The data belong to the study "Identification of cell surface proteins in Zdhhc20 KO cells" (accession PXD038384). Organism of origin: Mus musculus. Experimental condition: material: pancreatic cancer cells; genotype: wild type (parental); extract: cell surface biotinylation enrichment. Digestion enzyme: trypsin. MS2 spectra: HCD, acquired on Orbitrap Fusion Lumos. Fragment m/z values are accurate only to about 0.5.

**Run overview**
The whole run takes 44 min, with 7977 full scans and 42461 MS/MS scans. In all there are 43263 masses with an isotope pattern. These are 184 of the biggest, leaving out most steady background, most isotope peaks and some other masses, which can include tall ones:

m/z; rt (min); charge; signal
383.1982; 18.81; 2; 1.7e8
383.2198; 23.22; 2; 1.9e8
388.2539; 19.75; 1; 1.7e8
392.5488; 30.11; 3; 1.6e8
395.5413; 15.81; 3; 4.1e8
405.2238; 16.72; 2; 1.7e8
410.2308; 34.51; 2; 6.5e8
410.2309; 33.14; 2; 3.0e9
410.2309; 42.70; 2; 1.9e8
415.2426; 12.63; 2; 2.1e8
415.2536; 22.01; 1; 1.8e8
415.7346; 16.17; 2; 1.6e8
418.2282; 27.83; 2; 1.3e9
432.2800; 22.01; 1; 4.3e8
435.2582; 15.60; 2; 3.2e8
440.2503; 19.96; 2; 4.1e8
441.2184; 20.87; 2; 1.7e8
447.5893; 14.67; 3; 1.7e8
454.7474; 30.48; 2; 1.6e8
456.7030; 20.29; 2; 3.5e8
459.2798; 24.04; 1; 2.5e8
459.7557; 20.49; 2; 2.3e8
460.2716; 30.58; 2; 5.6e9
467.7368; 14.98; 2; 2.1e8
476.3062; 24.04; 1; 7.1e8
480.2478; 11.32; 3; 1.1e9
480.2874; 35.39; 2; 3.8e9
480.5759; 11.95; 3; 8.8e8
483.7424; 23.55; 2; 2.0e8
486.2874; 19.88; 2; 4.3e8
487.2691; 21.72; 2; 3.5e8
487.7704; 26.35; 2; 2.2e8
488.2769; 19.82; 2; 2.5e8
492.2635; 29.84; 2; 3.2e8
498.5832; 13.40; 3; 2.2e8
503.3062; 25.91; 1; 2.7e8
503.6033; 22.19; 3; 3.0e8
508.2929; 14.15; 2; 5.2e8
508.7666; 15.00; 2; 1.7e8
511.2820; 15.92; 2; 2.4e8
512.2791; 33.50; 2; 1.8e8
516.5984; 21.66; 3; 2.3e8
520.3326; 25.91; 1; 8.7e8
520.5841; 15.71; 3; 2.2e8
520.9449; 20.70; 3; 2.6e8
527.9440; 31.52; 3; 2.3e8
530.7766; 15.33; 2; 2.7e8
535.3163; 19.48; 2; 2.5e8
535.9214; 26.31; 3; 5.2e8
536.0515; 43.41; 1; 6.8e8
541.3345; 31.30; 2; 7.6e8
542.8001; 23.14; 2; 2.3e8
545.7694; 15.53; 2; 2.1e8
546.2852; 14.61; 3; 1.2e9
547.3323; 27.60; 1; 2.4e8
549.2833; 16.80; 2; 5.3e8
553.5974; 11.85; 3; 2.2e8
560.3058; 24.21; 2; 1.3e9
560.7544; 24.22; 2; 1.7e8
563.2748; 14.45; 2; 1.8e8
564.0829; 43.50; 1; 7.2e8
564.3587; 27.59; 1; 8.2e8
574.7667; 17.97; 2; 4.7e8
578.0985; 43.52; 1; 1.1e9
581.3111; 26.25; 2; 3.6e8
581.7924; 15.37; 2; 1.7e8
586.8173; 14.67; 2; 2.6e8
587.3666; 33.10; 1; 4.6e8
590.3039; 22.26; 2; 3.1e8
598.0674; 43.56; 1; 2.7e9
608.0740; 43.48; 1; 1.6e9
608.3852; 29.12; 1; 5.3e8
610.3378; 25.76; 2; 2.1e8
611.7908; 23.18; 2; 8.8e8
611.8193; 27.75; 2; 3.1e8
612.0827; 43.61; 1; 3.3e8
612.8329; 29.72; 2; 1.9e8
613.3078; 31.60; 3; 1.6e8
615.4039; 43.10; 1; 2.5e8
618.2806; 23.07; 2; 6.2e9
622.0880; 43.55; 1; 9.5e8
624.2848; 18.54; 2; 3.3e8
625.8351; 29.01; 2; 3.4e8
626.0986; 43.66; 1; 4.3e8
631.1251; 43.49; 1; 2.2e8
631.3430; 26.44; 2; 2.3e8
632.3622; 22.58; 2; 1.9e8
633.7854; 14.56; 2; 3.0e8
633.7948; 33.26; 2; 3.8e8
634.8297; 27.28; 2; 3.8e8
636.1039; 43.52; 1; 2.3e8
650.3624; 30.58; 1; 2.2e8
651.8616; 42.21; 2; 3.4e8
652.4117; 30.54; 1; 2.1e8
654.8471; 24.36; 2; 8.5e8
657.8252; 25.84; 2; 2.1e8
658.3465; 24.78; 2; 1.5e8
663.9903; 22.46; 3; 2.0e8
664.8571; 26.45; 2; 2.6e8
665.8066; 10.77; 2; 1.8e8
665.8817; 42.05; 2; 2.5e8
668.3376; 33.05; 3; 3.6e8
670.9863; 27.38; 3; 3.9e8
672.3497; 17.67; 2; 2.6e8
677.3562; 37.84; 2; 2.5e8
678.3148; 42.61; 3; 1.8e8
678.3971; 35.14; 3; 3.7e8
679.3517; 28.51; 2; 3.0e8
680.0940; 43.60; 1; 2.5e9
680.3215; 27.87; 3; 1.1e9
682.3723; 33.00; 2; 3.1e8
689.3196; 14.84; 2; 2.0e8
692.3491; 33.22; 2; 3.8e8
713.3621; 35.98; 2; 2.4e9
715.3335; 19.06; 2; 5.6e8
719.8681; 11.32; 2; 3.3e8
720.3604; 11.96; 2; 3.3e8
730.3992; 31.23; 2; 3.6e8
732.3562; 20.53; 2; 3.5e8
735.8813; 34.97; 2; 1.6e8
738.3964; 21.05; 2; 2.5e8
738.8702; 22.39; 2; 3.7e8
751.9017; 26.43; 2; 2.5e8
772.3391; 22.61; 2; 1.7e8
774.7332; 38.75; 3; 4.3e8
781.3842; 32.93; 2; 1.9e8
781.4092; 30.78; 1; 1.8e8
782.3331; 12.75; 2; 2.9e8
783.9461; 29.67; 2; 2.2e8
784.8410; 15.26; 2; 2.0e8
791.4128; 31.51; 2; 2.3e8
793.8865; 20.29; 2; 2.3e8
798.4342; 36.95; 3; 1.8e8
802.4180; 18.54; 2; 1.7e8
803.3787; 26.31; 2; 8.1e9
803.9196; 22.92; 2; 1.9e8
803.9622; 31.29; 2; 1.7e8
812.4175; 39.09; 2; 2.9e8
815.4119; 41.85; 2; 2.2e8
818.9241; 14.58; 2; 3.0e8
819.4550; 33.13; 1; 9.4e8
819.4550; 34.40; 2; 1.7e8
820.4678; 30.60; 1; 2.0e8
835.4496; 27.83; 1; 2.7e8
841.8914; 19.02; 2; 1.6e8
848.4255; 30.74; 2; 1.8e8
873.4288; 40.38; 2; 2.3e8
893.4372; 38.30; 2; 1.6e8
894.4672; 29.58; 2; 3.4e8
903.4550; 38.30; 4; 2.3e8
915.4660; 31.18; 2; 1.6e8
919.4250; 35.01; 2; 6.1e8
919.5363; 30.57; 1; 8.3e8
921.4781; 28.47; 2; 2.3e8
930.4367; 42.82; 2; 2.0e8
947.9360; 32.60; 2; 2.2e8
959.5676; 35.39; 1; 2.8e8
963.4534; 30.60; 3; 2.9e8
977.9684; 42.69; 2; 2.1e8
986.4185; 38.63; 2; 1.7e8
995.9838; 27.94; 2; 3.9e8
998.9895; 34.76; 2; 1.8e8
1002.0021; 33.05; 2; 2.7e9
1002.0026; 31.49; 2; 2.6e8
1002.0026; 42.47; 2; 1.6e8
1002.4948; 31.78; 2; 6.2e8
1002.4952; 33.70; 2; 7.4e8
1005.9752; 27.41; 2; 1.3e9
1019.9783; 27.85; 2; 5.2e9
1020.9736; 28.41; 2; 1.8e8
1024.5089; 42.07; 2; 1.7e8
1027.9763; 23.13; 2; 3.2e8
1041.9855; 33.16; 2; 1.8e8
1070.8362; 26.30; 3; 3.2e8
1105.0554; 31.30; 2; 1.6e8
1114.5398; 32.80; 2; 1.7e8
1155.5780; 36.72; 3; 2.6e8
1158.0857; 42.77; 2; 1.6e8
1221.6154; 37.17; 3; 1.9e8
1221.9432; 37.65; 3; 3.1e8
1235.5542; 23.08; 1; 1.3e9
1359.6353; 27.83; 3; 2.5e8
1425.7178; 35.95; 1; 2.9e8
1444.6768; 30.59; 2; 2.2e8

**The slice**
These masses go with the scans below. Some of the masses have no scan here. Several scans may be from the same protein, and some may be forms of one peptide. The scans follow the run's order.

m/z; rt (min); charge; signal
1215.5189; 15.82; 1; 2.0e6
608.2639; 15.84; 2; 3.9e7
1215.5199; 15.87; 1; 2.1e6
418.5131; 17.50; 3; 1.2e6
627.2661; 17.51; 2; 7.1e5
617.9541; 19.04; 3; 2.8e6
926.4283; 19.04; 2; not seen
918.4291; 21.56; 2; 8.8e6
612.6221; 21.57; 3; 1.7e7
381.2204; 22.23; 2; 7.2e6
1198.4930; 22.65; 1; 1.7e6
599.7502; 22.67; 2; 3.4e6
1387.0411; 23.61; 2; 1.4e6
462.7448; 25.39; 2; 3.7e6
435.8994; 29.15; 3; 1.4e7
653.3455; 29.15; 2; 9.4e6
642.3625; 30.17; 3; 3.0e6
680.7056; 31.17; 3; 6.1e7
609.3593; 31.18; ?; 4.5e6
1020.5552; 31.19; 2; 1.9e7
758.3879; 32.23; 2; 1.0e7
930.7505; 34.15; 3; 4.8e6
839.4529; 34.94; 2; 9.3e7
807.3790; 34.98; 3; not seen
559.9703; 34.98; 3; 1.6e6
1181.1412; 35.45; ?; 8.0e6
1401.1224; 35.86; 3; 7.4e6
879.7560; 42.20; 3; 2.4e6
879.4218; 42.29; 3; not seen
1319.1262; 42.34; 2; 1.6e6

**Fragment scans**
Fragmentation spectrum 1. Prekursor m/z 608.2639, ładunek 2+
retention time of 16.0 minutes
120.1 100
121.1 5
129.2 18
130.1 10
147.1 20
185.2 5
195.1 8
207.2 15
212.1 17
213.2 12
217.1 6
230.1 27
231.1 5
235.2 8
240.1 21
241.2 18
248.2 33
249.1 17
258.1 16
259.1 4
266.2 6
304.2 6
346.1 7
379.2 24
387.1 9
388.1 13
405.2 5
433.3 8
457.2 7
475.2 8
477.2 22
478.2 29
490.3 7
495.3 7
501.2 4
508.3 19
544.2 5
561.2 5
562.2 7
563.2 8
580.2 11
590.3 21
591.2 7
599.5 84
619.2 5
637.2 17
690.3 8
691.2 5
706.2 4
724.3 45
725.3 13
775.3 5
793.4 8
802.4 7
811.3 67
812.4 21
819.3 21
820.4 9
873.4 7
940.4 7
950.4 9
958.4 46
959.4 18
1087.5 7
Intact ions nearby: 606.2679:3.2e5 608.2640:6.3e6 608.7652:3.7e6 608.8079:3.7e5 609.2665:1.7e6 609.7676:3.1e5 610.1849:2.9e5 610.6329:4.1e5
Likeliest peptide: QEFSSEEMTK
Chance of being right: 99%
Source protein: Vascular cell adhesion protein 1 (Vcam1, P29533)
Interpreted peaks:
F immonium	120.1
p-18(2+)	599.5
y7	811.3
y8	958.4
y6	724.3
y2	248.2
a2	230.1
y3	379.2
b2-18	240.1
y7+i	812.4
b7-18	819.3
y1	147.1
y4	508.3
y8+i	959.4
y1-18	129.2
y5	637.2
b2	258.1
b3-17	388.1
y6+i	725.3
b7-18+i	820.4
b8-18	950.4
b3-18	387.1
y7-18	793.4
b6-18	690.3
b4-17	475.2
y9	1087.5
y4-18	490.3
b5-17	562.2
y5-18	619.2
y9(2+)	544.2
b3	405.2
b5-18	561.2

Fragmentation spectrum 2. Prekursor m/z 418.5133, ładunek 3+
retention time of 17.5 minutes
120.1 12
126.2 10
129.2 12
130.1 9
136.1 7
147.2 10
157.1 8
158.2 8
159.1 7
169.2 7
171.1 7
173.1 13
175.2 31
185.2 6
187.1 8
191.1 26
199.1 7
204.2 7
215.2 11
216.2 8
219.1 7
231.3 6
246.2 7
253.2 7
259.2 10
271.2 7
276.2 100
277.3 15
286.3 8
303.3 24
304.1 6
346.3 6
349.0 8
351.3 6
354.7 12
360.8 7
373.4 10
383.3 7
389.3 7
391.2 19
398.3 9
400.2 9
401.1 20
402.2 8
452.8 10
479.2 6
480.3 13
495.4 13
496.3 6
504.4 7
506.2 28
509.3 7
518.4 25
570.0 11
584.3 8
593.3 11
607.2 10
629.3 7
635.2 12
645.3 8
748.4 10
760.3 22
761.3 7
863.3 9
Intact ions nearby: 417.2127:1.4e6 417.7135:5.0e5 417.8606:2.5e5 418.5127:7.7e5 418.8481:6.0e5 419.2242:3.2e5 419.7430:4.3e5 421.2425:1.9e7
Likeliest peptide: DCMRELDDTR
Chance of being right: 99%
Source protein: Myosin-9 (Myh9, Q8VDD5)
Interpreted peaks:
y2	276.2
y1	175.2
y4 or b4	506.2
a2	191.1
y8(2+)	518.4
y3	391.2
b5	635.2
y9(2+)	570.0
y7(2+)	452.8
y2-17	259.2
y6 or b6	748.4
b7	863.3
y1-17	158.2
y1-18	157.1
b2	219.1

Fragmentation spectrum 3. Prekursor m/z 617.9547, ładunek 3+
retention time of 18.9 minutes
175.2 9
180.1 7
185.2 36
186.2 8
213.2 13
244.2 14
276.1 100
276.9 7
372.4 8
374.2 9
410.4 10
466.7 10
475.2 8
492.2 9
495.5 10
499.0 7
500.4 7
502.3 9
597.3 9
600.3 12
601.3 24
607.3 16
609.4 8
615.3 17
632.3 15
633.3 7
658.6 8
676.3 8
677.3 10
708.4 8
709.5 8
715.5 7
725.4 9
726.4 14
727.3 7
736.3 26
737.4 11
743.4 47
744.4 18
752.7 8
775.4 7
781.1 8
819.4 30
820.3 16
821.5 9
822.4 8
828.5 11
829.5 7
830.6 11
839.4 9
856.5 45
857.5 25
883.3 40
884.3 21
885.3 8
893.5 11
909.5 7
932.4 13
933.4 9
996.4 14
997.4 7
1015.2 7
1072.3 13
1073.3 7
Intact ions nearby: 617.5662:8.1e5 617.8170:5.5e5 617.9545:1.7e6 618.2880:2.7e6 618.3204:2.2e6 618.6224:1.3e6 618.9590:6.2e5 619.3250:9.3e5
Likeliest peptide: KLEEDQIIM(ox)EDQNCK
Chance of being right: 99%
Source protein: Myosin-9 (Myh9, Q8VDD5)
Interpreted peaks:
b6	743.4
b7	856.5
y7	883.3
y6	736.3
b7+i	857.5
y7+i	884.3
b6+i	744.4
b5	615.3
y5	607.3
y8	996.4
b6-17	726.4
y6+i	737.4
b6-18	725.4
b5-18	597.3
y4	492.2
y4-17	475.2
b6(2+)	372.4
b4	500.4
y8(2+)	499.0
b6-17+i	727.3
y8+i	997.4

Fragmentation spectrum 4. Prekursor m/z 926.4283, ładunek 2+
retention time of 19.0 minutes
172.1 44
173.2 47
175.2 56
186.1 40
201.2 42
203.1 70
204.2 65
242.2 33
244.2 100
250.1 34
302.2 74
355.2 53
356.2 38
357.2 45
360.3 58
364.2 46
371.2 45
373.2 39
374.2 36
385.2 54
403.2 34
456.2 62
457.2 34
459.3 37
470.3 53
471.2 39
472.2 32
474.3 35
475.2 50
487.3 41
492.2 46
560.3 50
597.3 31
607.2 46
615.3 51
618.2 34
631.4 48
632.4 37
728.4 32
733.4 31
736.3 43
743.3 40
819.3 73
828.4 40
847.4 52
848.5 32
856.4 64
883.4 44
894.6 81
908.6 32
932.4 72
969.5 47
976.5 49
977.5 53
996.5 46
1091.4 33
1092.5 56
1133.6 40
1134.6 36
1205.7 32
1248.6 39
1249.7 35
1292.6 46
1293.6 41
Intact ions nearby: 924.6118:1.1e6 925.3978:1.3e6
The same neutral mass as scan 3, at another charge and at about the same time. Shared peaks include that scan's b5, b6, b7, y4, y5, y6, y7 and y8.
Likeliest peptide: KLEEDQIIM(ox)EDQNCK
Chance of being right: 99%
Source protein: Myosin-9 (Myh9, Q8VDD5)
Interpreted peaks:
b7	856.4
b5	615.3
b8	969.5
y4	492.2
y5	607.2
y8	996.5
y3	364.2
b3	371.2
y7	883.4
y6	736.3
b6	743.3
y2	250.1
b2	242.2
b5-18	597.3

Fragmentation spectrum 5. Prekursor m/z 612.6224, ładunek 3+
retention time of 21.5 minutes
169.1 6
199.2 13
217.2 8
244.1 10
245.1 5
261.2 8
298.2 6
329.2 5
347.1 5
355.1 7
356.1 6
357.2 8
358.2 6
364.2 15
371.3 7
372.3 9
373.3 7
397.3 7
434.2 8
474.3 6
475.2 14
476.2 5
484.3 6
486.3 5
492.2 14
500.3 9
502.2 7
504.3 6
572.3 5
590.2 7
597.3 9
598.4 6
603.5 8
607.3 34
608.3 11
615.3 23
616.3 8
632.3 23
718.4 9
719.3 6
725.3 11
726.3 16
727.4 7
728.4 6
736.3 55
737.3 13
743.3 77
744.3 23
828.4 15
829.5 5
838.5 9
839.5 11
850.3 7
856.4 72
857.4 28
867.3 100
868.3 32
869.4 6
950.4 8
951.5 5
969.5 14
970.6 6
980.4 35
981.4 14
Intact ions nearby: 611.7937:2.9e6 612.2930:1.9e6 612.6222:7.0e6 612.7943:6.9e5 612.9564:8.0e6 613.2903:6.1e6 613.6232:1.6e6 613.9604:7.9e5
Relative to scan 4, this peptide measures about 16.00 Da lighter. Recurring here: that scan's b3, b6, b7, b8, y3, y4, y5 and y6. Shifted by that mass: scan 4's y7 to 867.3, y8 to 980.4.
Likeliest peptide: KLEEDQIIMEDQNCK
Chance of being right: 99%
Source protein: Myosin-9 (Myh9, Q8VDD5)
Interpreted peaks:
y7	867.3
b6	743.3
b7	856.4
y6	736.3
y8	980.4
y5	607.3
y7+i	868.3
b7+i	857.4
b5 or b10(2+)	615.3
b6+i	744.3
b6-17	726.3
y3	364.2
y4-17	475.2
y8+i	981.4
b8	969.5
y4	492.2
y6+i	737.3
y5+i	608.3
b6-18	725.3
b7-17	839.5
b7-18	838.5
b5-18	597.3
b6(2+)	372.3
y6-18	718.4
b4	500.3
y7(2+)	434.2
y5-17	590.2
b6-17+i	727.4
b3	371.3
y7-17	850.3
b8+i	970.6
y4-18	474.3
y4-17+i	476.2
y3-17	347.1

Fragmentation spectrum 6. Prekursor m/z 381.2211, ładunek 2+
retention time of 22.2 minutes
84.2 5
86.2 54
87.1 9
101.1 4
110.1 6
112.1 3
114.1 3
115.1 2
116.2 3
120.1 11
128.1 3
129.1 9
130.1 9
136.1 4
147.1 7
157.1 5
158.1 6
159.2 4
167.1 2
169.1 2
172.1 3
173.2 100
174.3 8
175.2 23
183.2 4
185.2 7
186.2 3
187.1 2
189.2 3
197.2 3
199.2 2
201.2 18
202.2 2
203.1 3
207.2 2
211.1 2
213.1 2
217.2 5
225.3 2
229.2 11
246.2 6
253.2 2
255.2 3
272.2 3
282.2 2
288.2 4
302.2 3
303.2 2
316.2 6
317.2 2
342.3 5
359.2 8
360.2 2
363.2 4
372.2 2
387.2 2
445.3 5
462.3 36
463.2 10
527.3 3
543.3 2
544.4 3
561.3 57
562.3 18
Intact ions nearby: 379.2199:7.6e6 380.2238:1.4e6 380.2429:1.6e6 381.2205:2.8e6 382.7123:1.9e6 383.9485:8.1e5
Likeliest peptide: SLVCLAR
Chance of being right: 99%
Source protein: Vascular cell adhesion protein 1 (Vcam1, P29533)
Interpreted peaks:
a2	173.2
y5	561.3
L/I immonium	86.2
y4	462.3
y1	175.2
y5+i	562.3
b2	201.2
y2-17	229.2
y4+i	463.2
y3	359.2
y1-17	158.1
y2	246.2
y3-17	342.3
y1-18	157.1
y4-17	445.3
b2-18	183.2
y5-17	544.4
a3	272.2
b3-18	282.2
y3+i	360.2

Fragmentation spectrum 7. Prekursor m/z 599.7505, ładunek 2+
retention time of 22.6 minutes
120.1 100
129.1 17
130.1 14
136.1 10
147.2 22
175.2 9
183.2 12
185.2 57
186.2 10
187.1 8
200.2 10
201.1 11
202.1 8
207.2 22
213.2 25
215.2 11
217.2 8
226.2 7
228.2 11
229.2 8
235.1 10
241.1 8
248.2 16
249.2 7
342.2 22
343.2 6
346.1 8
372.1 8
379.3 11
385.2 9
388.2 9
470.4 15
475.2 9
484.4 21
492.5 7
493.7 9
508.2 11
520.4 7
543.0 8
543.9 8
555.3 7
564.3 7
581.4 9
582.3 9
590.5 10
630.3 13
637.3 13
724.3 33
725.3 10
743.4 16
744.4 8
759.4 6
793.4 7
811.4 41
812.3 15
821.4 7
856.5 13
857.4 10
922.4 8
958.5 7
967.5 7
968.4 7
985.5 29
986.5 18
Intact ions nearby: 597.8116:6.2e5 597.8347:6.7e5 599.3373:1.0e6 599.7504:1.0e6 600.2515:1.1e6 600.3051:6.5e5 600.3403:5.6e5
Against scan 1, this peptide measures about 17.03 Da lighter. Recurring here: scan 1's y1, y2, y3, y4, y5, y6, y7 and y8. Shifted by that mass: scan 1's b2 to 241.1, b3 to 388.2.
Likeliest peptide: (pyro)-QEFSSEEMTK
Chance of being right: 99%
Source protein: Vascular cell adhesion protein 1 (Vcam1, P29533)
Interpreted peaks:
F immonium	120.1
y7	811.4
y6	724.3
y1	147.2
y1-18	129.1
y2	248.2
y7+i	812.3
y5	637.3
y3	379.3
y4	508.2
y6+i	725.3
b3	388.2
b4	475.2
b2	241.1
y7-18	793.4
y8	958.5

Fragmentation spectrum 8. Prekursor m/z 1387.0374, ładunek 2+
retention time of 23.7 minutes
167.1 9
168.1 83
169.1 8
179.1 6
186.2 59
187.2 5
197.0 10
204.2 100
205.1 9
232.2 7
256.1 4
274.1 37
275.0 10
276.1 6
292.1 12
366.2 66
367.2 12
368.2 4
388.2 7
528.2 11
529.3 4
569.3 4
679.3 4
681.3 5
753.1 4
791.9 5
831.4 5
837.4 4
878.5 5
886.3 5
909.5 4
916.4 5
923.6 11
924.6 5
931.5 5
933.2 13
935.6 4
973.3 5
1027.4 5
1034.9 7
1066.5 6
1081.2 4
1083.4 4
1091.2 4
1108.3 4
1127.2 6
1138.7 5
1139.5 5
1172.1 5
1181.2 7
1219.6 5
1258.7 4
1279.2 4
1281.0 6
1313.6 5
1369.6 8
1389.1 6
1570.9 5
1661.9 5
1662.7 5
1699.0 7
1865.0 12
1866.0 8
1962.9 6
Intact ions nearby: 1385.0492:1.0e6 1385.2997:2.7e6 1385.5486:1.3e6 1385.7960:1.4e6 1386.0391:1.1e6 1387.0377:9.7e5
Likeliest peptide: no reliable match

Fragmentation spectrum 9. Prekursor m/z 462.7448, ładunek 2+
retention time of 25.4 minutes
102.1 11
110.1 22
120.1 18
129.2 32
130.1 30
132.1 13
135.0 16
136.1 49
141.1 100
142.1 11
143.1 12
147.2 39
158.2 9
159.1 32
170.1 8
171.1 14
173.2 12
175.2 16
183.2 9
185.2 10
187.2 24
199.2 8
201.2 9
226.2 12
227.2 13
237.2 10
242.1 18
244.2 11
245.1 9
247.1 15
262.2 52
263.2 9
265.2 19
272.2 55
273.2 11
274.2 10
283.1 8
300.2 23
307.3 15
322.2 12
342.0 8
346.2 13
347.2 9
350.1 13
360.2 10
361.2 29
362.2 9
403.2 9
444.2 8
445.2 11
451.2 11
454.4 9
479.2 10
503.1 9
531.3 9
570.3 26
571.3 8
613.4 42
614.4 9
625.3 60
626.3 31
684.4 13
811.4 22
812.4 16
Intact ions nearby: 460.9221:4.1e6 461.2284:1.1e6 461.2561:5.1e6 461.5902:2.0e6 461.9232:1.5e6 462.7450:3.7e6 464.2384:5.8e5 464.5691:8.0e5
Likeliest peptide: LWYTVDK
Chance of being right: 85%
Source protein: NADH-cytochrome b5 reductase 3 (Cyb5r3, Q9DCN2)
Interpreted peaks:
y5	625.3
a2	272.2
y2	262.2
Y immonium	136.1
y1	147.2
y1-18	129.2
W immonium	159.1
y5+i	626.3
y3	361.2
b2	300.2
y6	811.4
y2-18	244.2
b3-18 or y4-17	445.2
y3+i	362.2
y4-18	444.2

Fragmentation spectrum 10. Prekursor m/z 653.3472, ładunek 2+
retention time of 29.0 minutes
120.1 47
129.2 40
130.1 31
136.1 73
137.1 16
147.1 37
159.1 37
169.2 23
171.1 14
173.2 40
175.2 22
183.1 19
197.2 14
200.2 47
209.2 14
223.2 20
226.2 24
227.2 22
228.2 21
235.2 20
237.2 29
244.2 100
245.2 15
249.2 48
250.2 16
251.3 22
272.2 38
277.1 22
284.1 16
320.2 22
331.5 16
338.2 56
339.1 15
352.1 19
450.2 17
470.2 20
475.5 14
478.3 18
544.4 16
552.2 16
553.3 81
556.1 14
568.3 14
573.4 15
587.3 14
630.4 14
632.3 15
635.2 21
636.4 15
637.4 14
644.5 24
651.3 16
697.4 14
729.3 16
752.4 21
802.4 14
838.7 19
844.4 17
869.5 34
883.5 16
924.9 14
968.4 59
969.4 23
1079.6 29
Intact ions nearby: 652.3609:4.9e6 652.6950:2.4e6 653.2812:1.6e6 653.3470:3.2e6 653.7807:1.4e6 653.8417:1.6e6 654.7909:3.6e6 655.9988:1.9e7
Likeliest peptide: SIHVDIYSFPK
Chance of being right: 99%
Source protein: Vascular cell adhesion protein 1 (Vcam1, P29533)
Interpreted peaks:
y2	244.2
y9(2+)	553.3
Y immonium	136.1
y8	968.4
b3	338.2
F immonium	120.1
y1-18	129.2
a2	173.2
y1	147.1
y7	869.5
y2-18	226.2
p-18(2+)	644.5
y8+i	969.4
b3-18	320.2
b2-18	183.1
y4	478.3
b5	552.2

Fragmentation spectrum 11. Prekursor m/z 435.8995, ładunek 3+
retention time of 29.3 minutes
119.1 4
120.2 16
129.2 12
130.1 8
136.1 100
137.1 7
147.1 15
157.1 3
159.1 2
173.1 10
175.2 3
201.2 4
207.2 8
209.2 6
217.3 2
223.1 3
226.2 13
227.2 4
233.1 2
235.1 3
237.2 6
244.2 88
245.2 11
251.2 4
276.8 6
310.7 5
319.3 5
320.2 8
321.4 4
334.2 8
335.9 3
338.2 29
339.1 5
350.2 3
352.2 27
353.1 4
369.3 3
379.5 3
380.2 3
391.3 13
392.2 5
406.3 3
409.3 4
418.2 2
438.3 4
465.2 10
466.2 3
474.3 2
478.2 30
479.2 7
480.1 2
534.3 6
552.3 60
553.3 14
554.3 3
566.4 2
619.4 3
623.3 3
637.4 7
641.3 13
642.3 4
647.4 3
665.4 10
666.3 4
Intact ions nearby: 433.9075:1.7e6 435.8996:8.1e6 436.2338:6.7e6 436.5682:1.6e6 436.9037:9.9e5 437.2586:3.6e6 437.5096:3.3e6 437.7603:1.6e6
Same neutral mass as scan 10, at another charge and at about the same time. Recurring here: that scan's b3, b5, y1, y2 and y4.
Likeliest peptide: SIHVDIYSFPK
Chance of being right: 99%
Source protein: Vascular cell adhesion protein 1 (Vcam1, P29533)
Interpreted peaks:
Y immonium	136.1
y2	244.2
b5	552.3
y4	478.2
b3	338.2
F immonium	120.2
y1	147.1
y3	391.3
y5	641.3
y2-18	226.2
y1-18	129.2
a2	173.1
b6	665.4
b3-18	320.2
y4+i	479.2
y3+i	392.2
y5+i	642.3
b2	201.2
b6+i	666.3

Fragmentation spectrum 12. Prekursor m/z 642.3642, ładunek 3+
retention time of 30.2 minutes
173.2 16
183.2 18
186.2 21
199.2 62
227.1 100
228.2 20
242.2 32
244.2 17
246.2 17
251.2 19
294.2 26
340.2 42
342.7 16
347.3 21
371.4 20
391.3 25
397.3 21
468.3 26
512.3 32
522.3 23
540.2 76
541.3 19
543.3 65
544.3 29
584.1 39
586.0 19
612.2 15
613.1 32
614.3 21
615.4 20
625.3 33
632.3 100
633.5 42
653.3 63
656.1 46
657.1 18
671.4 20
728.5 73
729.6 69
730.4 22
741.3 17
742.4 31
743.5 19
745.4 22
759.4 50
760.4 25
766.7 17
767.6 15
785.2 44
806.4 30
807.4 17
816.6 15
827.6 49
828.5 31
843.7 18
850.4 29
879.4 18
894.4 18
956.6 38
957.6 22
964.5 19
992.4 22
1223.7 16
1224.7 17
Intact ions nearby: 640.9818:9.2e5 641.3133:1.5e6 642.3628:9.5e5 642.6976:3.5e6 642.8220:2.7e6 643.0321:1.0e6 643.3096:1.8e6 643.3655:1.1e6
Likeliest peptide: PEIQFSGPLEVGKPVTVK
Chance of being right: 99%
Source protein: Vascular cell adhesion protein 1 (Vcam1, P29533)
Interpreted peaks:
b2	227.1
y7	728.5
y5	543.3
a2	199.2
b7	759.4
y8	827.6
y13(2+)	656.1
b3	340.2
y11(2+)	584.1
y9	956.6
b7-17	742.4
y8+i	828.5
y16(2+)	850.4
y5+i	544.3
b4	468.3
b7+i	760.4
y9+i	957.6
y3	347.3
y6	671.4
b7-17+i	743.5
y2	246.2
b7-18	741.3
y12	1223.7

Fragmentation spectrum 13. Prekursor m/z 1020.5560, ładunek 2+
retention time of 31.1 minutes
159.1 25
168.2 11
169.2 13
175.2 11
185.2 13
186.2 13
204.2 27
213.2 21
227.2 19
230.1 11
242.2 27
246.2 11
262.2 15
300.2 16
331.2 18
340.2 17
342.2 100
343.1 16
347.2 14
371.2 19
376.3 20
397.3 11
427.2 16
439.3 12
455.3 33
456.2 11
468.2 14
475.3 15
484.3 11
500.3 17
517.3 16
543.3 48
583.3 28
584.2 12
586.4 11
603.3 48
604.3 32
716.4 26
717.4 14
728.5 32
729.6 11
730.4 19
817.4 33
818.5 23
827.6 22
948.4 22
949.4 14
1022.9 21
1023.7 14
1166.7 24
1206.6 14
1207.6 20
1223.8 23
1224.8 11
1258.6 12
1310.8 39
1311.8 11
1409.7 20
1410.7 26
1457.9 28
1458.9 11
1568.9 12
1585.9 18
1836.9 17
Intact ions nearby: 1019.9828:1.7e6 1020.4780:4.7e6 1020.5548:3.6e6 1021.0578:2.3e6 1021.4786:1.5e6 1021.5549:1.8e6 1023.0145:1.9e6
Against scan 12, the neutral mass is about 115.03 Da heavier. Shared peaks include that scan's y2, y3, y5, y7, y8 and y12. Moved by the same mass: that scan's b2 to 342.2 (b3 here), b3 to 455.3 (b4 here), b4 to 583.3 (b5 here).
Likeliest peptide: DPEIQFSGPLEVGKPVTVK
Chance of being right: 99%
Source protein: Vascular cell adhesion protein 1 (Vcam1, P29533)
Interpreted peaks:
b3	342.2
y5	543.3
y12-18(2+)	603.3
y13	1310.8
b7	817.4
b4	455.3
y7	728.5
y14	1457.9
b5	583.3
y11	1166.7
y12	1223.8
y8	827.6
b2	213.2
b6	730.4
y15	1585.9
a4	427.2
y3	347.2
a2	185.2
b5+i	584.2
y15-17	1568.9
y13+i	1311.8
y14+i	1458.9
y2	246.2
y12+i	1224.8
b4+i	456.2

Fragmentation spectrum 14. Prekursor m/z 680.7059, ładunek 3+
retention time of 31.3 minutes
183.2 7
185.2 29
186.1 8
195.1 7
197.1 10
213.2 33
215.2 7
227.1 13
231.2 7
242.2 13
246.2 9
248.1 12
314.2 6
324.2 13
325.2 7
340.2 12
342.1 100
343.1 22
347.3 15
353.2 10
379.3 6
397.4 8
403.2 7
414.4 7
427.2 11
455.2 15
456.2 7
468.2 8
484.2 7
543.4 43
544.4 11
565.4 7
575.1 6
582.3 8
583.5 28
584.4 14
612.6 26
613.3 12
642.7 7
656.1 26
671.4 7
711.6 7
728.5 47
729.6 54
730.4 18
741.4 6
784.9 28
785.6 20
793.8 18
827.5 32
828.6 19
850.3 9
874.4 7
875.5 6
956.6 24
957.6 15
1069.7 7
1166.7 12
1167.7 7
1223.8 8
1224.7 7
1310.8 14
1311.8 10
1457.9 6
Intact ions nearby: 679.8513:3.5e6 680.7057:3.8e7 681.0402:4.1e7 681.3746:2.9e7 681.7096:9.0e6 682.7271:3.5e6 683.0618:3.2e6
Same neutral mass as scan 13, in a different charge state and at about the same time. The peaks in common include scan 13's y3, y5, y7, y8, y11, y12, y13 and y14.
Likeliest peptide: DPEIQFSGPLEVGKPVTVK
Chance of being right: 99%
Source protein: Vascular cell adhesion protein 1 (Vcam1, P29533)
Interpreted peaks:
b3	342.1
y14(2+)	729.6
y7	728.5
y5	543.4
b2	213.2
y8	827.5
a2	185.2
y12(2+)	612.6
y13(2+)	656.1
y9	956.6
y8+i	828.6
y15(2+)	793.8
b4	455.2
y3	347.3
y9+i	957.6
y13	1310.8
b3-18	324.2
y11	1166.7
y5+i	544.4
a4	427.2
y13+i	1311.8
y2	246.2
y16(2+)	850.3
y12	1223.8
y8(2+)	414.4
y11+i	1167.7
y6	671.4
b5-18	565.4
b8	874.4
y10	1069.7
y12+i	1224.7
b2-18	195.1
y18(3+)	642.7
a3	314.2
y14	1457.9
y11-18(2+)	575.1

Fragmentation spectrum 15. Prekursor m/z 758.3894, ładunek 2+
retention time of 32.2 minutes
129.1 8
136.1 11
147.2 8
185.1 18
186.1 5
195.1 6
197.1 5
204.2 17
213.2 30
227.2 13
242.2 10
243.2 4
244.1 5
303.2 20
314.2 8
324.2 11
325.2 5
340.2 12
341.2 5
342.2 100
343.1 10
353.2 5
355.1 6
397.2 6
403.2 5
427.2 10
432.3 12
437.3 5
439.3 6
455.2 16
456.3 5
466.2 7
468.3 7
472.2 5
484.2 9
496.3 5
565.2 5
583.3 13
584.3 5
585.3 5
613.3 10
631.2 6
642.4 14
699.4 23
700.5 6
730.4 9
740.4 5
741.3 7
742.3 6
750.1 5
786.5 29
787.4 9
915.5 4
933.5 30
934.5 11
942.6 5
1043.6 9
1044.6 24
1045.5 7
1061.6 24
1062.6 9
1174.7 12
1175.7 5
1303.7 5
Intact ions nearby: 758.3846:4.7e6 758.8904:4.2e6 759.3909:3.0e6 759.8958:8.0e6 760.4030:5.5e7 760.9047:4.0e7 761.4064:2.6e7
Relative to scan 14, the neutral mass is about 524.33 Da lighter. Shared peaks include scan 14's b2, b3 and b4. Shifted by that mass: that scan's y6 to 147.2 (y1 here), y7 to 204.2 (y2 here), y8 to 303.2 (y3 here), y9 to 432.3 (y4 here), y11 to 642.4 (y6 here).
Likeliest peptide: DPEIQFSGPLEVGK
Chance of being right: 99%
Source protein: Vascular cell adhesion protein 1 (Vcam1, P29533)
Interpreted peaks:
b3	342.2
y9	933.5
b2	213.2
y8	786.5
y10	1061.6
y10-17	1044.6
y7	699.4
y3	303.2
a2	185.1
y2	204.2
b4	455.2
y6	642.4
b5	583.3
y11	1174.7
y4	432.3
b3-18	324.2
y9+i	934.5
a4	427.2
y10-18	1043.6
b6	730.4
y8+i	787.4
y10+i	1062.6
y1-18	129.1
a3	314.2
y1	147.2
y10-17+i	1045.5
b2-18	195.1
y7+i	700.5
b5-18	565.2
y11+i	1175.7
b4+i	456.3
b5+i	584.3
y12	1303.7
b4-18	437.3
y9-18	915.5

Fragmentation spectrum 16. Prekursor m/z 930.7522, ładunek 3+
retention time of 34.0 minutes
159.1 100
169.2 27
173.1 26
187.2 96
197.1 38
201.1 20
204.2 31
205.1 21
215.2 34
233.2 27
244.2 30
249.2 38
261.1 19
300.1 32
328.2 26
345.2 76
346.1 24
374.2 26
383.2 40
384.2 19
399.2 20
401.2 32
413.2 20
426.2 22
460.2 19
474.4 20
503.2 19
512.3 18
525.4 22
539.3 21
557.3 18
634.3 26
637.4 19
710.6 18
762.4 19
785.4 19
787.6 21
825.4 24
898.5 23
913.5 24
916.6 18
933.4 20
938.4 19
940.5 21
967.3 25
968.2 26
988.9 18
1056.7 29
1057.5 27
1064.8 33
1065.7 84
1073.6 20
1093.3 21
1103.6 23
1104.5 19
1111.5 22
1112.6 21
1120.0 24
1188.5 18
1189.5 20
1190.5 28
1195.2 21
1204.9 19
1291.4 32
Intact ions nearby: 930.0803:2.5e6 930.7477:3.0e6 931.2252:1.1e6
Likeliest peptide: SVLTMEPVSFENEHSYLCTATCGSGK
Chance of being right: 90%
Source protein: Vascular cell adhesion protein 1 (Vcam1, P29533)
Interpreted peaks:
a2	159.1
b2	187.2
y20(2+)	1065.7
b4-18	383.2
b3	300.1
b4	401.2
y2	204.2
y12	1190.5
b2-18	169.2
y18(2+)	967.3
b20(2+)	1120.0
y11	1103.6
y10	940.5
b10-18	1073.6
y11+i	1104.5

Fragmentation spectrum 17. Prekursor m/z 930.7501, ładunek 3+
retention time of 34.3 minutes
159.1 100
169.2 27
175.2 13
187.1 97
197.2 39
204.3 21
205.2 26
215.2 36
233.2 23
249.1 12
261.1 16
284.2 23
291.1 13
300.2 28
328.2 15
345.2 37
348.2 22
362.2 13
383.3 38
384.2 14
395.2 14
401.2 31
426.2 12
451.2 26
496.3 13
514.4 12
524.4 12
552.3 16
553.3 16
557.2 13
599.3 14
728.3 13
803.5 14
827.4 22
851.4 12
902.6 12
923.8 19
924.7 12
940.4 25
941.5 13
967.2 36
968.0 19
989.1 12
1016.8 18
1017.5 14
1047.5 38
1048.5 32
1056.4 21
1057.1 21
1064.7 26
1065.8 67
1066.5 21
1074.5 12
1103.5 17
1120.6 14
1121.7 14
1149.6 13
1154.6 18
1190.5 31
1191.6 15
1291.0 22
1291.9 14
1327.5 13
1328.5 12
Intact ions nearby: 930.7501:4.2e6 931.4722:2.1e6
The same precursor as scan 16 and at about the same time. Recurring here: that scan's b3, b4, y2, y10, y11, y12, y18(2+) and y20(2+).
Likeliest peptide: SVLTMEPVSFENEHSYLCTATCGSGK
Chance of being right: 99%
Source protein: Vascular cell adhesion protein 1 (Vcam1, P29533)
Interpreted peaks:
a2	159.1
b2	187.1
y20(2+)	1065.8
b4-18	383.3
y18(2+)	967.2
y12	1190.5
b4	401.2
b3	300.2
b2-18	169.2
y5	451.2
y10	940.4
y4	348.2
y9	827.4
y2	204.3
y17(2+)	923.8
y19(2+)	1016.8
y11	1103.5
y6	552.3
y12+i	1191.6
b4-18+i	384.2
y10+i	941.5
y3	291.1
y13	1327.5
y15(3+)	524.4
y13+i	1328.5

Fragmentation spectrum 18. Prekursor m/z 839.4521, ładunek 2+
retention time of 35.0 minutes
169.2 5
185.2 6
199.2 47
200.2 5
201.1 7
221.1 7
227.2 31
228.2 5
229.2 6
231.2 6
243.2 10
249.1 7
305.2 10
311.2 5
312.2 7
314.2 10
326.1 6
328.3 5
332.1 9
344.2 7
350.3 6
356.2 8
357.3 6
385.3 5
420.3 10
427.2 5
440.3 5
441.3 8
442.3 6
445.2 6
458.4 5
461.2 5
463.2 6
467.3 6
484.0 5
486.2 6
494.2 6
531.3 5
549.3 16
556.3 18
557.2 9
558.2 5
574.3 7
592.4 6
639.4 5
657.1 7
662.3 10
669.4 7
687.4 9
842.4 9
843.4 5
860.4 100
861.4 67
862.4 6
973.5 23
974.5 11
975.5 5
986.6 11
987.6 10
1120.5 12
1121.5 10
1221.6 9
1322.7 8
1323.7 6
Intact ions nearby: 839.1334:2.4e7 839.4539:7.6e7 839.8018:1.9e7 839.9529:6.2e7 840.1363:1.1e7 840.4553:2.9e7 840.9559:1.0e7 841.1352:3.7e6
Likeliest peptide: ILETTFIPTIEDTGK
Chance of being right: 99%
Source protein: Vascular cell adhesion protein 1 (Vcam1, P29533)
Interpreted peaks:
y8	860.4
y8+i	861.4
a2	199.2
b2	227.2
y9	973.5
y5	549.3
y10	1120.5
y9+i	974.5
y4	420.3
y10+i	1121.5
y3	305.2
y6	662.3
y8-18	842.4
y11	1221.6
b6-18	687.4
b3	356.2
y12	1322.7
y12+i	1323.7
y5-18	531.3
a3	328.3

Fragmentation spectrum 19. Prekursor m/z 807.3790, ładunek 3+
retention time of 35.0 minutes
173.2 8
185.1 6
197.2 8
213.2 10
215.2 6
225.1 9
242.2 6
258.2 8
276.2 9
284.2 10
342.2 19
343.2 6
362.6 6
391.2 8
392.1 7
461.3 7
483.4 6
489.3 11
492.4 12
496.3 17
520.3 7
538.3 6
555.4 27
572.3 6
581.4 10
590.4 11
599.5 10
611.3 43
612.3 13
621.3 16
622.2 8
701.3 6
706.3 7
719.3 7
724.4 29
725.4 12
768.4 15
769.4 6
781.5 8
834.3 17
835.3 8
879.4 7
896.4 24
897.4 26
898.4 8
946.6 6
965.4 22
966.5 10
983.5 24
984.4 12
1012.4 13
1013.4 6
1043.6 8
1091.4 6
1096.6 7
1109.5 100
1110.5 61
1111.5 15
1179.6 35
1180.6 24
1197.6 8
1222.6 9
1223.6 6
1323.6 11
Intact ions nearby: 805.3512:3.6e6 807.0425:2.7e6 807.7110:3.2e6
Likeliest peptide: not identified

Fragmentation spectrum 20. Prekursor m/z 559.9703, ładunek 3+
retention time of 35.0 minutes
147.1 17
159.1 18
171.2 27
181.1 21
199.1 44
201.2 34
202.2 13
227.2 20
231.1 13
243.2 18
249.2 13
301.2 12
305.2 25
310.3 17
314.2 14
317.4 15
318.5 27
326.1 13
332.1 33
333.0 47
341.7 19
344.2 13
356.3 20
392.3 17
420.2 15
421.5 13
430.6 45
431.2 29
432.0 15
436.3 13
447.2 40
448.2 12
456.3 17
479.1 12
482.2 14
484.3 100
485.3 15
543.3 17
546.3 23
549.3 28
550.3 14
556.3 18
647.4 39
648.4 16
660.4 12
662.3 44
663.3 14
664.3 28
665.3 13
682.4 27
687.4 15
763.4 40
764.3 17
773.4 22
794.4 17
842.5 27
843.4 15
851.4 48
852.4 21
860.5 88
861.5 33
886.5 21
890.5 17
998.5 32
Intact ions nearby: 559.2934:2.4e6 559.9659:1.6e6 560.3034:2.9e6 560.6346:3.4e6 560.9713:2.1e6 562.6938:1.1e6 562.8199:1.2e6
The same neutral mass as scan 18, at another charge and at about the same time. Shared peaks include that scan's b2, b3, y3, y4, y5, y6 and y8.
Likeliest peptide: ILETTFIPTIEDTGK
Chance of being right: 99%
Source protein: Vascular cell adhesion protein 1 (Vcam1, P29533)
Interpreted peaks:
y8	860.5
y8(2+)	430.6
y6	662.3
a2	199.1
y7	763.4
y8+i	861.5
y5	549.3
y3	305.2
b2	227.2
b3	356.3
y7+i	764.3
y1	147.1
b6-18 or b12(2+)	687.4
y4	420.2
y6+i	663.3
y5+i	550.3

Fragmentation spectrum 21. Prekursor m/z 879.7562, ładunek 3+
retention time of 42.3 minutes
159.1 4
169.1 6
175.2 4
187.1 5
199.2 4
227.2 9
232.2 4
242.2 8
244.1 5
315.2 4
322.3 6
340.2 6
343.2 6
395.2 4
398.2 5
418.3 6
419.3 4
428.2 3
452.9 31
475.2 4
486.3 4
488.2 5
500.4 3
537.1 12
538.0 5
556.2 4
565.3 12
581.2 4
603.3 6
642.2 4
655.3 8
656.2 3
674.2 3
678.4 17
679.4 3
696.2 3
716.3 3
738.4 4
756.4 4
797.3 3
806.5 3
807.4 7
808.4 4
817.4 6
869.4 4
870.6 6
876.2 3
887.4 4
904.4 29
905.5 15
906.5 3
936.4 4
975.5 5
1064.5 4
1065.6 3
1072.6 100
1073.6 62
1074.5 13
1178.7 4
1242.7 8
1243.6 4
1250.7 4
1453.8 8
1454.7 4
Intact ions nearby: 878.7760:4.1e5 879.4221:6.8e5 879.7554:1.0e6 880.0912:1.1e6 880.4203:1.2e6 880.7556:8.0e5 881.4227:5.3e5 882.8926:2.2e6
Likeliest peptide: LQEGGAVTMTCSSEGLPAPEIFWGR as its M+1 isotope
Chance of being right: 99%
Source protein: Vascular cell adhesion protein 1 (Vcam1, P29533)
Interpreted peaks:
y9	1072.6
y9+i	1073.6
y7(2+)	452.9
y7	904.4
y5	678.4
y7+i	905.5
y4	565.3
y9(2+)	537.1
b7	655.3
b2	242.2
y11	1242.7
y6	807.4
y3	418.3
a3	343.2
y8	975.5
y8(2+)	488.2
y1	175.2
b6	556.2
W immonium	159.1
b8-18	738.4
y2	232.2
b8	756.4
b12	1178.7
y6+i	808.4
b9-18	869.4
y11+i	1243.6
b7+i	656.2
y5+i	679.4
b4	428.2

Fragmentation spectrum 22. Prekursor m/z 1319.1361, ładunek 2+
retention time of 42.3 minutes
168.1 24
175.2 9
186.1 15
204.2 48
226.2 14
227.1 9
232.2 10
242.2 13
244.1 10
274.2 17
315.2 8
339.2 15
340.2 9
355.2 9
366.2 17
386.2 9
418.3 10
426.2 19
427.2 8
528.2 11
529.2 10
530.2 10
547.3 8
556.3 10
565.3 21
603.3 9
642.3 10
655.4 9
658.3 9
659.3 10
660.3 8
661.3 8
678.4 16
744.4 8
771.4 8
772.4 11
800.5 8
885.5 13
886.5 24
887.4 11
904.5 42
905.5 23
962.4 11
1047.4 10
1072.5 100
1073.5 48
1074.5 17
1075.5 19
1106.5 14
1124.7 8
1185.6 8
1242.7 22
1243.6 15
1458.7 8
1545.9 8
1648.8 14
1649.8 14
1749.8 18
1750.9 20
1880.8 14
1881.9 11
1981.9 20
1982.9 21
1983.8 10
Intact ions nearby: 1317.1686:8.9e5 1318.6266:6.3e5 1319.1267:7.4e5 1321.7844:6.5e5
Likeliest peptide: LQEGGAVTMTCSSEGLPAPEIFWGR as its M+1 isotope
Chance of being right: 99%
Source protein: Vascular cell adhesion protein 1 (Vcam1, P29533)
Interpreted peaks:
y9	1072.5
y9+i	1073.5
y7	904.5
y7-18	886.5
y7+i	905.5
y11	1242.7
y4	565.3
y18+i	1982.9
y18	1981.9
y16+i	1750.9
y16	1749.8
y5	678.4
y11+i	1243.6
y17	1880.8
y15+i	1649.8
y15	1648.8
b2	242.2
y17+i	1881.9
a6	528.2
y3	418.3
b6	556.3
y2	232.2
y1	175.2
b7	655.4
y22-18(2+)	1124.7
y4-18	547.3
y14	1545.9
y10	1185.6
y13	1458.7

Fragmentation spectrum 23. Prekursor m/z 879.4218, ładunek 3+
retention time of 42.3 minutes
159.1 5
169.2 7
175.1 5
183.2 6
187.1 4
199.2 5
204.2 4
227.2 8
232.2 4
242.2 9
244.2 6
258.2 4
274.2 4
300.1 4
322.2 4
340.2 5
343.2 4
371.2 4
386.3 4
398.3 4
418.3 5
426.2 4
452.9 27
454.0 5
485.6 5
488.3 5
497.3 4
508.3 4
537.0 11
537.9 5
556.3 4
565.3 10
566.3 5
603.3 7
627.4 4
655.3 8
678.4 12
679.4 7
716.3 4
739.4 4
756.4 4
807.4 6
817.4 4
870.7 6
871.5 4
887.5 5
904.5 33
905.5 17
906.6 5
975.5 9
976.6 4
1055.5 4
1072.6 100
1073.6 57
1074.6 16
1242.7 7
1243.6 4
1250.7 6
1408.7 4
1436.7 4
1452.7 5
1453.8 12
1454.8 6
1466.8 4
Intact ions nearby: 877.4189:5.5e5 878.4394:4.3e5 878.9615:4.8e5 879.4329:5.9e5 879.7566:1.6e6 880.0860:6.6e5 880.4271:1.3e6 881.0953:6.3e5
Likeliest peptide: LQEGGAVTMTCSSEGLPAPEIFWGR
Chance of being right: 99%
Source protein: Vascular cell adhesion protein 1 (Vcam1, P29533)
Interpreted peaks:
y9	1072.6
y9+i	1073.6
y7	904.5
y7(2+)	452.9
y7+i	905.5
y5	678.4
y9(2+)	537.0
y4	565.3
b2	242.2
y8	975.5
b7	655.3
y5+i	679.4
y11	1242.7
y6	807.4
y3	418.3
y8(2+)	488.3
y1	175.1
y4+i	566.3
W immonium	159.1
b3	371.2
a7	627.4
y11+i	1243.6
b6	556.3
y8+i	976.6
b8	756.4
a3	343.2
b8-17	739.4
y9-17	1055.5
y2	232.2

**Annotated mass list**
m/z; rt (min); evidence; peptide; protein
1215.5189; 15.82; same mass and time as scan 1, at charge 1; QEFSSEEMTK; Vcam1
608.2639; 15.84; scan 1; QEFSSEEMTK; Vcam1
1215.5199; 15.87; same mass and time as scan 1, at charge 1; QEFSSEEMTK; Vcam1
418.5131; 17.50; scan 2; DCMRELDDTR; Myh9
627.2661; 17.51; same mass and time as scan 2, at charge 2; DCMRELDDTR; Myh9
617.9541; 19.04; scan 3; KLEEDQIIM(ox)EDQNCK; Myh9
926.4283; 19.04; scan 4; KLEEDQIIM(ox)EDQNCK; Myh9
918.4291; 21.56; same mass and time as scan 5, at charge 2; KLEEDQIIMEDQNCK; Myh9
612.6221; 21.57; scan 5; KLEEDQIIMEDQNCK; Myh9
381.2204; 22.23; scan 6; SLVCLAR; Vcam1
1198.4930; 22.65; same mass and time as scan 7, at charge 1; (pyro)-QEFSSEEMTK; Vcam1
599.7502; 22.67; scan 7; (pyro)-QEFSSEEMTK; Vcam1
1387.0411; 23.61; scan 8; unknown; -
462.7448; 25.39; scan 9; LWYTVDK; Cyb5r3
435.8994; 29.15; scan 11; SIHVDIYSFPK; Vcam1
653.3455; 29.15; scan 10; SIHVDIYSFPK; Vcam1
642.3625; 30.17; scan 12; PEIQFSGPLEVGKPVTVK; Vcam1
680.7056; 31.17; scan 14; DPEIQFSGPLEVGKPVTVK; Vcam1
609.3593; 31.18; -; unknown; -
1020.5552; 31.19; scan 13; DPEIQFSGPLEVGKPVTVK; Vcam1
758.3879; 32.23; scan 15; DPEIQFSGPLEVGK; Vcam1
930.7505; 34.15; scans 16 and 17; SVLTMEPVSFENEHSYLCTATCGSGK; Vcam1
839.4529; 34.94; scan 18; ILETTFIPTIEDTGK; Vcam1
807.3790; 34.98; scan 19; unknown; -
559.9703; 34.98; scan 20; ILETTFIPTIEDTGK; Vcam1
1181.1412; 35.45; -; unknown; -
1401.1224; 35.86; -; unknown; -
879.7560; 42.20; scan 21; LQEGGAVTMTCSSEGLPAPEIFWGR as its M+1 isotope; Vcam1
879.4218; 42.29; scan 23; LQEGGAVTMTCSSEGLPAPEIFWGR; Vcam1
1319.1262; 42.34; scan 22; LQEGGAVTMTCSSEGLPAPEIFWGR as its M+1 isotope; Vcam1

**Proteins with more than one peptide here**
- Scans 1, 6, 7, 10, 11, 12, 13, 14, 15, 16, 17, 18, 20, 21, 22 and 23: 9 peptides of Vascular cell adhesion protein 1 (Vcam1, P29533). These scans cover residues 78-103, 107-136, 162-171, 236-260 and 465-486 of its 739 residues.
- Scans 2, 3, 4 and 5: 2 peptides of Myosin-9 (Myh9, Q8VDD5). These scans cover residues 975-989 and 1649-1658 of its 1960 residues.